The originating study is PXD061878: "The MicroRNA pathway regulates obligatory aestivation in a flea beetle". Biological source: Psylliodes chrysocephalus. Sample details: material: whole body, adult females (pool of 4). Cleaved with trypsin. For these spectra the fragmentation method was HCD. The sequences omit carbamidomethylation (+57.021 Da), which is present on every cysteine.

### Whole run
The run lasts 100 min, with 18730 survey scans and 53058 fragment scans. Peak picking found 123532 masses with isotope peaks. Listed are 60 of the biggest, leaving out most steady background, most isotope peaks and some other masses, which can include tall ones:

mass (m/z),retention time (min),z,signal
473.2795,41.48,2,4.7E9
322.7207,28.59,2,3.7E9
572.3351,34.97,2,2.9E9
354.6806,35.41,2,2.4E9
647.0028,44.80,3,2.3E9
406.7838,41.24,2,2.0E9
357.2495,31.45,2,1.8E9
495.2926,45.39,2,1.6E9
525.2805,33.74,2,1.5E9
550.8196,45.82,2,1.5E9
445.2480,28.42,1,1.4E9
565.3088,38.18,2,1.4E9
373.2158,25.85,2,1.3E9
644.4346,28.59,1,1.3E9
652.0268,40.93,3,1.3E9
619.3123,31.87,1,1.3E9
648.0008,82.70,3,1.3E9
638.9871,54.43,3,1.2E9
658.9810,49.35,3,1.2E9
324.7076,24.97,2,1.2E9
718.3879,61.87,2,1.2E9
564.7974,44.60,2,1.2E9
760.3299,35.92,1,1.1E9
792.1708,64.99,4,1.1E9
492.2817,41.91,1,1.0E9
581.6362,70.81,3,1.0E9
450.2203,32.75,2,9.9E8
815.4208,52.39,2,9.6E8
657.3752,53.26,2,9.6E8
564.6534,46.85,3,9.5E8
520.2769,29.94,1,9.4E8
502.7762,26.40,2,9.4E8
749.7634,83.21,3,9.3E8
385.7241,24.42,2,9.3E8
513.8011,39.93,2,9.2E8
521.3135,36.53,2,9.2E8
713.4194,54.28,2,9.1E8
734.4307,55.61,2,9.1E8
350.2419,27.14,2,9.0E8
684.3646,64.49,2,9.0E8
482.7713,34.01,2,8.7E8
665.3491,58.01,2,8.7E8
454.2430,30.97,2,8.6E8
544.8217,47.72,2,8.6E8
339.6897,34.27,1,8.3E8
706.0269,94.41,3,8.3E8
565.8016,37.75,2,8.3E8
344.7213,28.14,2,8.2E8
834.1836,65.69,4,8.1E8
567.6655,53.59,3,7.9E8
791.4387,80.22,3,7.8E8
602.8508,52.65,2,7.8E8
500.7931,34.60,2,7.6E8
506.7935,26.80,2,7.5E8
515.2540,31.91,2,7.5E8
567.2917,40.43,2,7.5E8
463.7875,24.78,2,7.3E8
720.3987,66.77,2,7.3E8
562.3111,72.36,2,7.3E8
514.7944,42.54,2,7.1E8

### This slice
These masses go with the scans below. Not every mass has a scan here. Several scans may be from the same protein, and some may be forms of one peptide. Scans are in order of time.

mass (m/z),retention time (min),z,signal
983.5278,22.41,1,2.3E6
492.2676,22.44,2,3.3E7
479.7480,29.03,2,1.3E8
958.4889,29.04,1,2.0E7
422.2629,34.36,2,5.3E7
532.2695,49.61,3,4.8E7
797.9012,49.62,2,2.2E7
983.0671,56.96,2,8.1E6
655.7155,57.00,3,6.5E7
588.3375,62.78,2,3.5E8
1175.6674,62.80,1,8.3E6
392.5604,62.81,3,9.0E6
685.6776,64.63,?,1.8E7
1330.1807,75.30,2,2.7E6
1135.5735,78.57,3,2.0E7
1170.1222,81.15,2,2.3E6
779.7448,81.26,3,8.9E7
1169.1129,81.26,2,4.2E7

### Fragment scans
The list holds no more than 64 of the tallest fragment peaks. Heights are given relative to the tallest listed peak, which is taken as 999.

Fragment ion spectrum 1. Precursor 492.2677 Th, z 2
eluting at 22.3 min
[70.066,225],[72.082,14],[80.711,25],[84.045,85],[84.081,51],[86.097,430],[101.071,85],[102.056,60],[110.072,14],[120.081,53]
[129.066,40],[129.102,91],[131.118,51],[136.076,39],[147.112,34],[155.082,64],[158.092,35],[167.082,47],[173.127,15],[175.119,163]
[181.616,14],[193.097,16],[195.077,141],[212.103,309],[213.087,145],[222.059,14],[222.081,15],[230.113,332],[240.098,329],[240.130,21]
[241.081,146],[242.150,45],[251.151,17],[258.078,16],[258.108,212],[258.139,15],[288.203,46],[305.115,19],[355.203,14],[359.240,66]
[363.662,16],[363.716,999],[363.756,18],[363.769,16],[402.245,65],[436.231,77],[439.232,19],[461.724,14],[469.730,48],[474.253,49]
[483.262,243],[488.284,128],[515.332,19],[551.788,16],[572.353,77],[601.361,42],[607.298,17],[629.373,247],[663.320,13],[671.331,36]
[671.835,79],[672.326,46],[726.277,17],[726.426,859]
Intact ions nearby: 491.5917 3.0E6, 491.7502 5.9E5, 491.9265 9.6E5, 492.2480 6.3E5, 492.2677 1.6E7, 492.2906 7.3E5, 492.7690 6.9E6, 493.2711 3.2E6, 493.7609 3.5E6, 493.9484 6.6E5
Fragment ions:
y1 +R: 175.119
y2 +I: 288.203
y3 +N: 402.245
y4 +L: 515.332
y5 +G: 572.353
y6 +G: 629.373
y7 +P: 726.426
y7^2: 363.716
b2 +QE: 258.108
y1-17: 158.092
y7-17^2: 355.203
b2-18: 240.098
b2-17: 241.081
a1: 101.071
a2: 230.113
parent-18^2: 483.262
int(PG): 155.082
int(PGG): 212.103
int(PGGLN): 439.232
immonium P: 70.066
immonium E-18: 84.045
immonium L/I: 86.097
immonium E: 102.056
Proposed peptide: QEPGGLNIR 99%
Source protein: Fatty acid synthase (PSYICH_LOCUS15116, A0A9P0DBQ1)

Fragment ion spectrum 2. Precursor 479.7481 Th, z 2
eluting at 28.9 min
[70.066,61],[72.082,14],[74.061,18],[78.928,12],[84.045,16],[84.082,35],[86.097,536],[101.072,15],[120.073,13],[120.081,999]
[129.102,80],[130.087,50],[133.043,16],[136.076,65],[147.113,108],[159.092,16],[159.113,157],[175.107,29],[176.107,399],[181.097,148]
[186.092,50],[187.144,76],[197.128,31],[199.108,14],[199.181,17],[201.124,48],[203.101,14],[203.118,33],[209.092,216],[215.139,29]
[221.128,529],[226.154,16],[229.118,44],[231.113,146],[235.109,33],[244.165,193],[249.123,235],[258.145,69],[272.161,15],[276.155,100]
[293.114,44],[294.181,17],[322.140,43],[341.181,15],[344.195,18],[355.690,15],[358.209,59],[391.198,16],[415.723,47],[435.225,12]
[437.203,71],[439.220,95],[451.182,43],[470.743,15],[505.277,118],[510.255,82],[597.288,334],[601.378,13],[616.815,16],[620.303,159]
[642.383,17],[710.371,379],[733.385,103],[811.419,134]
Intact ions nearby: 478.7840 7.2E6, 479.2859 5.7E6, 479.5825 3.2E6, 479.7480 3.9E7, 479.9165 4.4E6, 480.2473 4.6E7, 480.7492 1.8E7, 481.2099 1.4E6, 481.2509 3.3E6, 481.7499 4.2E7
Fragment ions:
y1 +K: 147.113
y2 +E: 276.155
y3 +Y: 439.220
y4 +A: 510.255
y5 +S: 597.288
y6 +I: 710.371
y6^2: 355.690
y7 +T: 811.419
b2 +FT: 249.123
y1-18: 129.102
y1-17: 130.087
y2-18: 258.145
b2-18: 231.113
b3-18: 344.195
a2: 221.128
parent-18^2: 470.743
int(TI-28): 187.144
int(TI-18): 197.128
int(IS): 201.124
int(TI): 215.139
int(AY): 235.109
int(ISA): 272.161
int(YE): 293.114
int(SAY): 322.140
int(ISAY): 435.225
int(SAYE): 451.182
immonium T: 74.061
immonium E-18: 84.045
immonium K-17: 84.082
immonium L/I: 86.097
immonium F: 120.081
immonium Y: 136.076
Proposed peptide: FTISAYEK 99%
Source protein: Fatty acid synthase (PSYICH_LOCUS15116, A0A9P0DBQ1)

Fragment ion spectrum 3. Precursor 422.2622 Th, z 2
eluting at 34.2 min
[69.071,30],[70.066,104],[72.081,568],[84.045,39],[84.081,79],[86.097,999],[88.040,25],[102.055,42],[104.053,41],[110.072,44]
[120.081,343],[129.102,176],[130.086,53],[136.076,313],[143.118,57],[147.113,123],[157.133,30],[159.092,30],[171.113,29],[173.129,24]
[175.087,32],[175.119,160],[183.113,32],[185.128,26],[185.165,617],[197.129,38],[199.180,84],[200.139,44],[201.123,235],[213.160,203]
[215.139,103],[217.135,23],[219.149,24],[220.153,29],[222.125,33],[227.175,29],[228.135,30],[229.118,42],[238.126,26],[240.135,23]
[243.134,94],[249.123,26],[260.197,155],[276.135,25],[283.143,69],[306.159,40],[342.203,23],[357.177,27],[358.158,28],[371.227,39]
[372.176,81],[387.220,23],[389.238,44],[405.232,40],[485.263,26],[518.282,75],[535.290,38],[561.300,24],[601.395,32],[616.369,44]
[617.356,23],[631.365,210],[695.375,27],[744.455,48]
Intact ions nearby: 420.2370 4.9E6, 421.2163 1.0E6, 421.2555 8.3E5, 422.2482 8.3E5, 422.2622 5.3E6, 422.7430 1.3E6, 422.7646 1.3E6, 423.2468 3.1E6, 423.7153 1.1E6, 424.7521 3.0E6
Fragment ions:
y1 +K: 147.113
y2 +L: 260.197
y3 +E: 389.238
y4 +E: 518.282
y5 +L: 631.365
y6 +L: 744.455
b2 +VL: 213.160
y1-18: 129.102
y1-17: 130.086
y3-18: 371.227
a2: 185.165
int(LL-28): 199.180
int(LE-28): 215.139
int(LL): 227.175
int(LE): 243.134
int(LEE): 372.176
int(LLEE): 485.263
immonium V: 72.081
immonium E-18: 84.045
immonium K-17: 84.081
immonium L/I: 86.097
immonium E: 102.055
Proposed peptide: VLLEELK 99%
Source protein: Fatty acid synthase (PSYICH_LOCUS15116, A0A9P0DBQ1)

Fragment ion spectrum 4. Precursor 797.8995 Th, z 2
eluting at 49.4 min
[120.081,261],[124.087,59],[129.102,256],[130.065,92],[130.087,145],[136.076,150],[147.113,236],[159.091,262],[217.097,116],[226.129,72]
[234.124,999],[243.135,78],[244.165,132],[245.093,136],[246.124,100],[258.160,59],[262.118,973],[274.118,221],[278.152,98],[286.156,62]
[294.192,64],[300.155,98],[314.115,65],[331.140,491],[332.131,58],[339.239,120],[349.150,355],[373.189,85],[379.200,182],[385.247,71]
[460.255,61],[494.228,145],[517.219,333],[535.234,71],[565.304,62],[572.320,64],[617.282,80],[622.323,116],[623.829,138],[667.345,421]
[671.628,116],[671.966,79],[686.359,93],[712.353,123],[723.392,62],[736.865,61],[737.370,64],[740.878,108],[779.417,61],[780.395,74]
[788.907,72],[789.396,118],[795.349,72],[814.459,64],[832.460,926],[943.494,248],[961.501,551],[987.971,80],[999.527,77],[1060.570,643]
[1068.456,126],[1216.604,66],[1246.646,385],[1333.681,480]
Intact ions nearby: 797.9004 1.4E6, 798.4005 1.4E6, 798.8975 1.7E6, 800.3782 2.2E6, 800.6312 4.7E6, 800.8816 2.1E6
Fragment ions:
y1 +K: 147.113
y2 +M: 278.152
y3 +T: 379.200
y4 +D: 494.228
y5 +K: 622.323
y7 +PL: 832.460
y8 +E: 961.501
y9 +V: 1060.570
y10 +W: 1246.646
y10^2: 623.829
y11 +S: 1333.681
y11^2: 667.345
y12^2 +F: 740.878
b2 +NF: 262.118
b3 +S: 349.150
b4 +W: 535.234
b10: 1216.604
y1-18: 129.102
y1-17: 130.087
y8-18: 943.494
b2-17: 245.093
b3-18: 331.140
b4-18: 517.219
a2: 234.124
int(SW-28): 246.124
int(WV-28): 258.160
int(SW): 274.118
int(WV): 286.156
int(PLK): 339.239
int(SWV): 373.189
int(PLKDTM): 686.359
immonium F: 120.081
immonium W: 159.091
Proposed peptide: NFSWVEPLKDTMK 99%
Source protein: Fatty acid synthase (PSYICH_LOCUS15116, A0A9P0DBQ1)

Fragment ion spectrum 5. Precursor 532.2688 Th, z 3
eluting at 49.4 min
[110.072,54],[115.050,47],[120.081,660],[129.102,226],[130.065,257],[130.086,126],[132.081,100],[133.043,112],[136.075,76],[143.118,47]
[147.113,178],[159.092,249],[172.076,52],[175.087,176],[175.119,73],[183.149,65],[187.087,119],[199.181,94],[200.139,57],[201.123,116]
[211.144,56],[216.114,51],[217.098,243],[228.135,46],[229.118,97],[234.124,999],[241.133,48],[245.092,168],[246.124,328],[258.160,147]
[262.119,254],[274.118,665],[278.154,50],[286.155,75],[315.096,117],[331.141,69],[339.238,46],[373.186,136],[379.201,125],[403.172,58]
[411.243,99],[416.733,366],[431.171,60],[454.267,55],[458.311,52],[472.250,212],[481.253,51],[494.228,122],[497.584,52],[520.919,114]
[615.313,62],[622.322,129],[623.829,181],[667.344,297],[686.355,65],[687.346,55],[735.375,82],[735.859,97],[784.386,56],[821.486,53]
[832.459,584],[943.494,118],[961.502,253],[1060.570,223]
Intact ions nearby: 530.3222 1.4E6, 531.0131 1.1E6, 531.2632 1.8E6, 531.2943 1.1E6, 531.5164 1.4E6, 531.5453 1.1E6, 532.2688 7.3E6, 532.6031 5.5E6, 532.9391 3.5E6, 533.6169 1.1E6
The same neutral mass as scan 4, in a different charge state and at about the same time. Recurring here: scan 4's y3, y4, y5, y7, y8, y9, y10^2 and y11^2.
Fragment ions:
y1 +K: 147.113
y2 +M: 278.154
y3 +T: 379.201
y4 +D: 494.228
y5 +K: 622.322
y7 +PL: 832.459
y7^2: 416.733
y8 +E: 961.502
y8^2: 481.253
y9 +V: 1060.570
y10^2 +W: 623.829
y11^2 +S: 667.344
b2 +NF: 262.119
y1-18: 129.102
y1-17: 130.086
y8-18: 943.494
y8-18^2: 472.250
y10-17^2: 615.313
b2-17: 245.092
b3-18: 331.141
a2: 234.124
int(PL-28): 183.149
int(VE-28): 201.123
int(PL): 211.144
int(VE): 229.118
int(SW-28): 246.124
int(WV-28): 258.160
int(SW): 274.118
int(WV): 286.155
int(PLK): 339.238
int(SWV): 373.186
int(PLKD): 454.267
int(PLKDTM): 686.355
immonium F: 120.081
immonium W: 159.092
Proposed peptide: NFSWVEPLKDTMK 99%
Source protein: Fatty acid synthase (PSYICH_LOCUS15116, A0A9P0DBQ1)

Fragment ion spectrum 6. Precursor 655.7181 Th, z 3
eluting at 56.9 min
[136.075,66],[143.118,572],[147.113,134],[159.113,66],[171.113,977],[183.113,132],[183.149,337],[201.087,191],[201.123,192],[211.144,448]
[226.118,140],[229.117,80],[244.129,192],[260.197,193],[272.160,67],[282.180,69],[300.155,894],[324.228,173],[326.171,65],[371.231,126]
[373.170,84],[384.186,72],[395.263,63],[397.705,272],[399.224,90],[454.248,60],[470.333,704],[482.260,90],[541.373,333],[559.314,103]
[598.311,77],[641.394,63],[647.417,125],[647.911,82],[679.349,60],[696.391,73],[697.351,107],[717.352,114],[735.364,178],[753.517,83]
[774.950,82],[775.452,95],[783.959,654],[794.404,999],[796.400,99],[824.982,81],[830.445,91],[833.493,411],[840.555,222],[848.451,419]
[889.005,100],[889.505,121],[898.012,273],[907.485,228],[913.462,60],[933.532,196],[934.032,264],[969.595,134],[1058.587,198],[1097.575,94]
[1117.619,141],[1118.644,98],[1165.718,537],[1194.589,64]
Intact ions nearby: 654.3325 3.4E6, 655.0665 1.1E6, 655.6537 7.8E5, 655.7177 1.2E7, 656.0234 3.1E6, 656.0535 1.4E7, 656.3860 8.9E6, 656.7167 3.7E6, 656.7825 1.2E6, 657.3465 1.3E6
Fragment ions:
y1 +K: 147.113
y2 +I: 260.197
y4 +PL: 470.333
y5 +A: 541.373
y7 +VL: 753.517
y8 +S: 840.555
y9 +E: 969.595
y11 +PV: 1165.718
y15^2: 783.959
y16^2 +V: 833.493
y17^2 +E: 898.012
y18^2 +A: 933.532
b2 +VA: 171.113
b3 +E: 300.155
b4 +V: 399.224
y15-18^2: 774.950
y15-17^2: 775.452
y16-17^2: 824.982
y17-18^2: 889.005
y17-17^2: 889.505
b12-18: 1194.589
a2: 143.118
a3: 272.160
a4: 371.231
int(PL-28): 183.149
int(AE): 201.087
int(EV-28): 201.123
int(PL): 211.144
int(EV): 229.117
int(DK): 244.129
int(LAP): 282.180
int(PLI): 324.228
int(PVE): 326.171
int(VGTD): 373.170
int(LAPL): 395.263
y18^2 13C: 934.032
Proposed peptide: VAEVGTDKPVESVLAPLIK 90%
Source protein: Fatty acid synthase (PSYICH_LOCUS15116, A0A9P0DBQ1)
Looks chimeric with: KFTDVGSIPILPSQSFTK (3+), giving y4 482.260, y6 697.351, b7 735.364, y7 794.404, b8 848.451, y8 907.485, b10 1058.587, y10 1117.619

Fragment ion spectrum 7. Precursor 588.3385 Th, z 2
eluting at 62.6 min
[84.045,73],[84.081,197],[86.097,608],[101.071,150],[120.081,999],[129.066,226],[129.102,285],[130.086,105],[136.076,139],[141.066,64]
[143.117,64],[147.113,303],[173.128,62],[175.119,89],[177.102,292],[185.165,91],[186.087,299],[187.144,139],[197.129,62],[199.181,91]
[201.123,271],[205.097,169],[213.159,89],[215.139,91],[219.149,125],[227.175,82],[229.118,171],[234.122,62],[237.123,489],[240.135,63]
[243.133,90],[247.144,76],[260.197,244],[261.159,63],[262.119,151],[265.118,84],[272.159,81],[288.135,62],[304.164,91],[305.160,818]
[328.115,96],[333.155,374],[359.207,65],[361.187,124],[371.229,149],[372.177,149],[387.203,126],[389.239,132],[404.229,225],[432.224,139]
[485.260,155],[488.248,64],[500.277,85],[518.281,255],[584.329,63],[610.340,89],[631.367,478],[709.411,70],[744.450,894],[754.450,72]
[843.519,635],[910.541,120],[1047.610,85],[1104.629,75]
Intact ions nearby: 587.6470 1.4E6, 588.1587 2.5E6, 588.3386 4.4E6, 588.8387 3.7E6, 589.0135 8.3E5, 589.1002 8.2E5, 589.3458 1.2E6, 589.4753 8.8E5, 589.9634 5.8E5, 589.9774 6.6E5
Relative to scan 3, this peptide measures about 332.15 Da heavier. The peaks in common include scan 3's y1, y2, y3, y4, y5 and y6.
Fragment ions:
y1 +K: 147.113
y2 +L: 260.197
y3 +E: 389.239
y4 +E: 518.281
y5 +L: 631.367
y6 +L: 744.450
y7 +V: 843.519
y9 +GF: 1047.610
y10 +G: 1104.629
b2 +AG: 129.066
b3 +G: 186.087
b4 +F: 333.155
b5 +V: 432.224
y1-18: 129.102
y1-17: 130.086
y3-18: 371.229
y4-18: 500.277
a2: 101.071
a4: 305.160
a5: 404.229
int(GF-28): 177.102
int(VL-28): 185.165
int(LL-28): 199.181
int(GF): 205.097
int(VL): 213.159
int(LE-28): 215.139
int(FV-28): 219.149
int(LL): 227.175
int(LE): 243.133
int(FV): 247.144
int(GGF): 262.119
int(GFV): 304.164
int(GGFV): 361.187
int(LEE): 372.177
int(LLEE): 485.260
immonium E-18: 84.045
immonium K-17: 84.081
immonium L/I: 86.097
immonium F: 120.081
Proposed peptide: AGGFVLLEELK 99%
Source protein: Fatty acid synthase (PSYICH_LOCUS15116, A0A9P0DBQ1)

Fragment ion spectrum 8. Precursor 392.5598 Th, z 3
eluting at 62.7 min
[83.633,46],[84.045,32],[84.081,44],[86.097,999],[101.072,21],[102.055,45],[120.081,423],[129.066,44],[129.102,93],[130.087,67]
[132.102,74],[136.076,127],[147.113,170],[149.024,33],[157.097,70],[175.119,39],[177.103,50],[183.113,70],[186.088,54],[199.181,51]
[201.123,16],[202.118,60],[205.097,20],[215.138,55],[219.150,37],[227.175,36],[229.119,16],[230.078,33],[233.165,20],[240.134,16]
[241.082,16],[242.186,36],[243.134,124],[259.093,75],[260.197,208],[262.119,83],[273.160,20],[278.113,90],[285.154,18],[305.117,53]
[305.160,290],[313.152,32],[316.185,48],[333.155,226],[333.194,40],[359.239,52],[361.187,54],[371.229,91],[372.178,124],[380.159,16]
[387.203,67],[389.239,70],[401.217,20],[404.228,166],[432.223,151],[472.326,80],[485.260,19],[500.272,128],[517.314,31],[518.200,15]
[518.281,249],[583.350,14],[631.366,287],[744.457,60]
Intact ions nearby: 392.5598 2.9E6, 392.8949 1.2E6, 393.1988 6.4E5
Same neutral mass as scan 7, in a different charge state and at about the same time. Recurring here: that scan's b4, b5, y1, y2, y3, y4, y5 and y6.
Fragment ions:
y1 +K: 147.113
y2 +L: 260.197
y3 +E: 389.239
y4 +E: 518.281
y5 +L: 631.366
y5^2: 316.185
y6 +L: 744.457
b2 +AG: 129.066
b3 +G: 186.088
b4 +F: 333.155
b5 +V: 432.223
y1-18: 129.102
y1-17: 130.087
y2-18: 242.186
y3-18: 371.229
y4-18: 500.272
a2: 101.072
a4: 305.160
a5: 404.228
int(GF-28): 177.103
int(LL-28): 199.181
int(GF): 205.097
int(LE-28): 215.138
int(LL): 227.175
int(EE-18): 241.082
int(LE): 243.134
int(EE): 259.093
int(GGF): 262.119
int(GGFV): 361.187
int(LEE): 372.178
int(LLEE): 485.260
immonium E-18: 84.045
immonium K-17: 84.081
immonium L/I: 86.097
immonium E: 102.055
immonium F: 120.081
Proposed peptide: AGGFVLLEELK 99%
Source protein: Fatty acid synthase (PSYICH_LOCUS15116, A0A9P0DBQ1)

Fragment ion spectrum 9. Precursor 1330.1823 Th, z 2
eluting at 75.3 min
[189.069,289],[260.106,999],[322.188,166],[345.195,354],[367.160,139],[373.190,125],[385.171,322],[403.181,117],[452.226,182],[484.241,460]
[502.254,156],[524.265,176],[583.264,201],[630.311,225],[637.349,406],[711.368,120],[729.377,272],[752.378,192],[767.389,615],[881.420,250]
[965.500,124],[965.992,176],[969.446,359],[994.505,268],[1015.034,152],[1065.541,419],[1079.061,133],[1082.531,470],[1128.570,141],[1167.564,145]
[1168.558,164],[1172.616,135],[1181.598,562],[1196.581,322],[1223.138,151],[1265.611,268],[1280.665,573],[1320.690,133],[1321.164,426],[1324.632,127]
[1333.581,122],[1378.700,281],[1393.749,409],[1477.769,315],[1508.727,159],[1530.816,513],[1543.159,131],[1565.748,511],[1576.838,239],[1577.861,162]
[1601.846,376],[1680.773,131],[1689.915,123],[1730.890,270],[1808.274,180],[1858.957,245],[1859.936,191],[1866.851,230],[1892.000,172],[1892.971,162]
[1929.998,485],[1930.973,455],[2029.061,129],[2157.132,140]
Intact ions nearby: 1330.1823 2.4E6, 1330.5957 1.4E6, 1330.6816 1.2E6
Fragment ions:
y3 +YNR: 452.226
y4 +M: 583.264
y6 +AL: 767.389
y8 +SD: 969.446
y9 +L: 1082.531
y10 +V: 1181.598
y11 +V: 1280.665
y12 +L: 1393.749
y13 +H: 1530.816
y14 +A: 1601.846
y15 +E: 1730.890
y16 +Q: 1858.957
y17 +A: 1929.998
y17^2: 965.500
y18 +V: 2029.061
y18^2: 1015.034
y19 +Q: 2157.132
y19^2: 1079.061
b4: 403.181
b5 +V: 502.254
b6 +Q: 630.311
b7 +V: 729.377
b11: 1128.570
b12 +H: 1265.611
b13 +L: 1378.700
b14 +V: 1477.769
b15 +V: 1576.838
b16 +L: 1689.915
b18 +SD: 1892.000
b4-18: 385.171
b5-18: 484.241
b7-18: 711.368
parent-18^2: 1320.690
parent-17^2: 1321.164
int(AHL): 322.188
Proposed peptide: DVTSVQVAQEAHLVVLSDALMYNR as its M+1 isotope 99%
Source protein: Fatty acid synthase (PSYICH_LOCUS15116, A0A9P0DBQ1)

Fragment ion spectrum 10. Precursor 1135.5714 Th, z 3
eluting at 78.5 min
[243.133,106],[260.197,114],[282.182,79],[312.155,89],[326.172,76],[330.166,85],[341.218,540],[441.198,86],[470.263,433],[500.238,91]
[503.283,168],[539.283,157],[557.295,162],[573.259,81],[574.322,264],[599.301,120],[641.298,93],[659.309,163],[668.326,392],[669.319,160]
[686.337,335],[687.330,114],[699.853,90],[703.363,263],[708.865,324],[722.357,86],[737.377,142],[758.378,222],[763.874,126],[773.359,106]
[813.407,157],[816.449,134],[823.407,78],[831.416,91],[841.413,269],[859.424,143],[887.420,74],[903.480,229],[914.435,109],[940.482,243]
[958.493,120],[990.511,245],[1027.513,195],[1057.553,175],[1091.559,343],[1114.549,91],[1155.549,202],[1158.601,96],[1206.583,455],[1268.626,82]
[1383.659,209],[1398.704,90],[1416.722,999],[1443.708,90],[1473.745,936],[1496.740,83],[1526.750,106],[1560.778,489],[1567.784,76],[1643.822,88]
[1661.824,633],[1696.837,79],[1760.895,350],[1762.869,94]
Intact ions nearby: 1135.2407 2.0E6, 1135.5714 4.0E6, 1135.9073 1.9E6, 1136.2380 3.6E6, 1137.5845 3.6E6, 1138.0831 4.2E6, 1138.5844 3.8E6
Fragment ions:
y2 +IK: 260.197
y4 +NE: 503.283
y5 +A: 574.322
y6 +E: 703.363
y7 +L: 816.449
y8 +S: 903.480
y9 +S: 990.511
y10 +T: 1091.559
y11 +D: 1206.583
y13 +PI: 1416.722
y13^2: 708.865
y14 +G: 1473.745
y14^2: 737.377
y15 +S: 1560.778
y16 +T: 1661.824
y16^2: 831.416
y17 +V: 1760.895
b3 +NII: 341.218
b4 +E: 470.263
b5 +S: 557.295
b6 +E: 686.337
b8 +PM: 914.435
b9 +L: 1027.513
b10 +S: 1114.549
b13 +TEV: 1443.708
b15 +TV: 1643.822
y13-18: 1398.704
b5-18: 539.283
b6-18: 668.326
b14-18: 1526.750
int(IE): 243.133
int(IES-18): 312.155
int(PID): 326.172
int(IES): 330.166
int(PMLSTE): 659.309
Proposed peptide: NIIESEPMLSTEVTVVTSGPIDTSSLEANEIK as its M+1 isotope 99%
Source protein: Fatty acid synthase (PSYICH_LOCUS15116, A0A9P0DBQ1)

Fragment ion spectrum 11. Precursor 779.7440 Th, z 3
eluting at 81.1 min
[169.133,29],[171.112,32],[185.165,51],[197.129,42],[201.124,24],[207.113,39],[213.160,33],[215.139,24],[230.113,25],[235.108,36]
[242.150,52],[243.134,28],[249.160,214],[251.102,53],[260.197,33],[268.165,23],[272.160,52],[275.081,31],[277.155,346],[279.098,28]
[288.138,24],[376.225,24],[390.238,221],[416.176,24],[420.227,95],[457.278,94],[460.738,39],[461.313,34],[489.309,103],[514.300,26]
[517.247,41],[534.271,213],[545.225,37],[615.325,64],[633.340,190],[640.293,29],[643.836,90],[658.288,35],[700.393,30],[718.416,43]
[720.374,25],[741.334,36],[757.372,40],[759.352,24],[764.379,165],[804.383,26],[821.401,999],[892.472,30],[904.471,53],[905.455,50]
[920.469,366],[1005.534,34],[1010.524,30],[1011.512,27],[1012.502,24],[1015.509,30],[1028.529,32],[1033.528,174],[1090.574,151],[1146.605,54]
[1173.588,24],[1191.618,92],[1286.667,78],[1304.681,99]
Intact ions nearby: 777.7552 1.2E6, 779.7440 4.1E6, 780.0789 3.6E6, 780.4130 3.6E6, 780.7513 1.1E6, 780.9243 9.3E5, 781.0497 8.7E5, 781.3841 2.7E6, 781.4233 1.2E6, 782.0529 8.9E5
Fragment ions:
y2 +LK: 260.197
y3 +C: 420.227
y4 +N: 534.271
y5 +V: 633.340
y6 +M: 764.379
y7 +G: 821.401
y8 +V: 920.469
y8^2: 460.738
y10 +GL: 1090.574
y11 +T: 1191.618
b2 +IY: 277.155
b3 +L: 390.238
b4 +V: 489.309
b6 +TQ: 718.416
b8 +GE: 904.471
b9 +E: 1033.528
b10 +L: 1146.605
b12 +TG: 1304.681
y4-17: 517.247
b9-18: 1015.509
b12-18: 1286.667
a2: 249.160
a4: 461.313
int(GL): 171.112
int(LV-28): 185.165
int(LT-18): 197.129
int(VT): 201.124
int(LV): 213.160
int(LT): 215.139
int(TQ): 230.113
int(EL): 243.134
int(LTG): 272.160
int(NC): 275.081
int(VGM): 288.138
int(YLV): 376.225
int(TQGE): 416.176
Proposed peptide: IYLVTQGEELTGLVGMVNCLK 99%
Source protein: Fatty acid synthase (PSYICH_LOCUS15116, A0A9P0DBQ1)

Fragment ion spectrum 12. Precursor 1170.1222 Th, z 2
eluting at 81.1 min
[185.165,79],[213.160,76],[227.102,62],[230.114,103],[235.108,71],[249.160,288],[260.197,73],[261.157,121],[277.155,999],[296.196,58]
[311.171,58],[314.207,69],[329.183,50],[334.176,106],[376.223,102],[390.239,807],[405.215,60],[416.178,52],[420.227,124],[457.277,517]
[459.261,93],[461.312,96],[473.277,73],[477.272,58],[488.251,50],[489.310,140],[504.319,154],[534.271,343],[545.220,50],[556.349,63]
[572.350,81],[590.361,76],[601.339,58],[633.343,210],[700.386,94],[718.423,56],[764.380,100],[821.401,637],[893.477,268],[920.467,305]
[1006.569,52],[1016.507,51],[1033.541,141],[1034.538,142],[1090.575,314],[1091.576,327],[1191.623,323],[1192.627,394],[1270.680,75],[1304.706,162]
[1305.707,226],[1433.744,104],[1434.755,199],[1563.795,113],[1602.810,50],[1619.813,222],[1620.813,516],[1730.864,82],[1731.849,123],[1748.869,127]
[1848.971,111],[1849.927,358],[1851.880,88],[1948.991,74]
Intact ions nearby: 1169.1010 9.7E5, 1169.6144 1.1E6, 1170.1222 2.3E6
Fragment ions:
y2 +LK: 260.197
y3 +C: 420.227
y4 +N: 534.271
y5 +V: 633.343
y6 +M: 764.380
y7 +G: 821.401
y8 +V: 920.467
y10 +GL: 1090.575
y11 +T: 1191.623
y12 +L: 1304.706
y13 +E: 1433.744
y15 +GE: 1619.813
b2 +IY: 277.155
b3 +L: 390.239
b4 +V: 489.310
b5 +T: 590.361
b5-18: 572.350
a2: 249.160
a4: 461.312
int(LV-28): 185.165
int(LV): 213.160
int(TQ): 230.114
int(LVT-18): 296.196
int(VTQ-18): 311.171
int(LVT): 314.207
int(VTQ): 329.183
int(YLV): 376.223
int(TQGE): 416.178
int(YLVT): 477.272
y10 13C: 1091.576
y11 13C: 1192.627
y12 13C: 1305.707
y13 13C: 1434.755
y15 13C: 1620.813
Proposed peptide: IYLVTQGEELTGLVGMVNCLK as its M+2 isotope 65%; or IYLVTQ(deam)GEELTGLVGMVNCLK as its M+1 isotope 35%
Either deamidation, or the instrument picked a heavier isotope.
Source protein: Fatty acid synthase (PSYICH_LOCUS15116, A0A9P0DBQ1)

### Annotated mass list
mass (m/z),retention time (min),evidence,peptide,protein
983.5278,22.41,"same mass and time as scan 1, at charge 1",QEPGGLNIR,Fatty acid synthase (A0A9P0DBQ1)
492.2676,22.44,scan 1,QEPGGLNIR,Fatty acid synthase (A0A9P0DBQ1)
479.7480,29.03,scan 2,FTISAYEK,Fatty acid synthase (A0A9P0DBQ1)
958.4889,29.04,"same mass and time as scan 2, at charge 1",FTISAYEK,Fatty acid synthase (A0A9P0DBQ1)
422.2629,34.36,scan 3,VLLEELK,Fatty acid synthase (A0A9P0DBQ1)
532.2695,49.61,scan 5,NFSWVEPLKDTMK,Fatty acid synthase (A0A9P0DBQ1)
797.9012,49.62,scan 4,NFSWVEPLKDTMK,Fatty acid synthase (A0A9P0DBQ1)
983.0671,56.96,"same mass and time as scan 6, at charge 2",VAEVGTDKPVESVLAPLIK,Fatty acid synthase (A0A9P0DBQ1)
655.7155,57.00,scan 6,VAEVGTDKPVESVLAPLIK,Fatty acid synthase (A0A9P0DBQ1)
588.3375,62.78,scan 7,AGGFVLLEELK,Fatty acid synthase (A0A9P0DBQ1)
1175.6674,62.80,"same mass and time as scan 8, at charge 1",AGGFVLLEELK,Fatty acid synthase (A0A9P0DBQ1)
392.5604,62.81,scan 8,AGGFVLLEELK,Fatty acid synthase (A0A9P0DBQ1)
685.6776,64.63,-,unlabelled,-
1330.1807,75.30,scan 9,DVTSVQVAQEAHLVVLSDALMYNR as its M+1 isotope,Fatty acid synthase (A0A9P0DBQ1)
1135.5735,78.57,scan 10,NIIESEPMLSTEVTVVTSGPIDTSSLEANEIK as its M+1 isotope,Fatty acid synthase (A0A9P0DBQ1)
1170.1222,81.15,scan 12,IYLVTQGEELTGLVGMVNCLK as its M+2 isotope (uncertain),Fatty acid synthase (A0A9P0DBQ1)
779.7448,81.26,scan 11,IYLVTQGEELTGLVGMVNCLK,Fatty acid synthase (A0A9P0DBQ1)
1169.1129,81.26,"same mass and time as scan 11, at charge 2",IYLVTQGEELTGLVGMVNCLK,Fatty acid synthase (A0A9P0DBQ1)

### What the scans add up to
- Scans 1, 2, 3, 4, 5, 6, 7, 8, 9, 10, 11 and 12: 9 peptides of Fatty acid synthase (PSYICH_LOCUS15116, A0A9P0DBQ1). These scans cover residues 1168-1218, 1223-1246, 1259-1269, 1315-1327, 1336-1365 and 1377-1384 of its 2380 residues.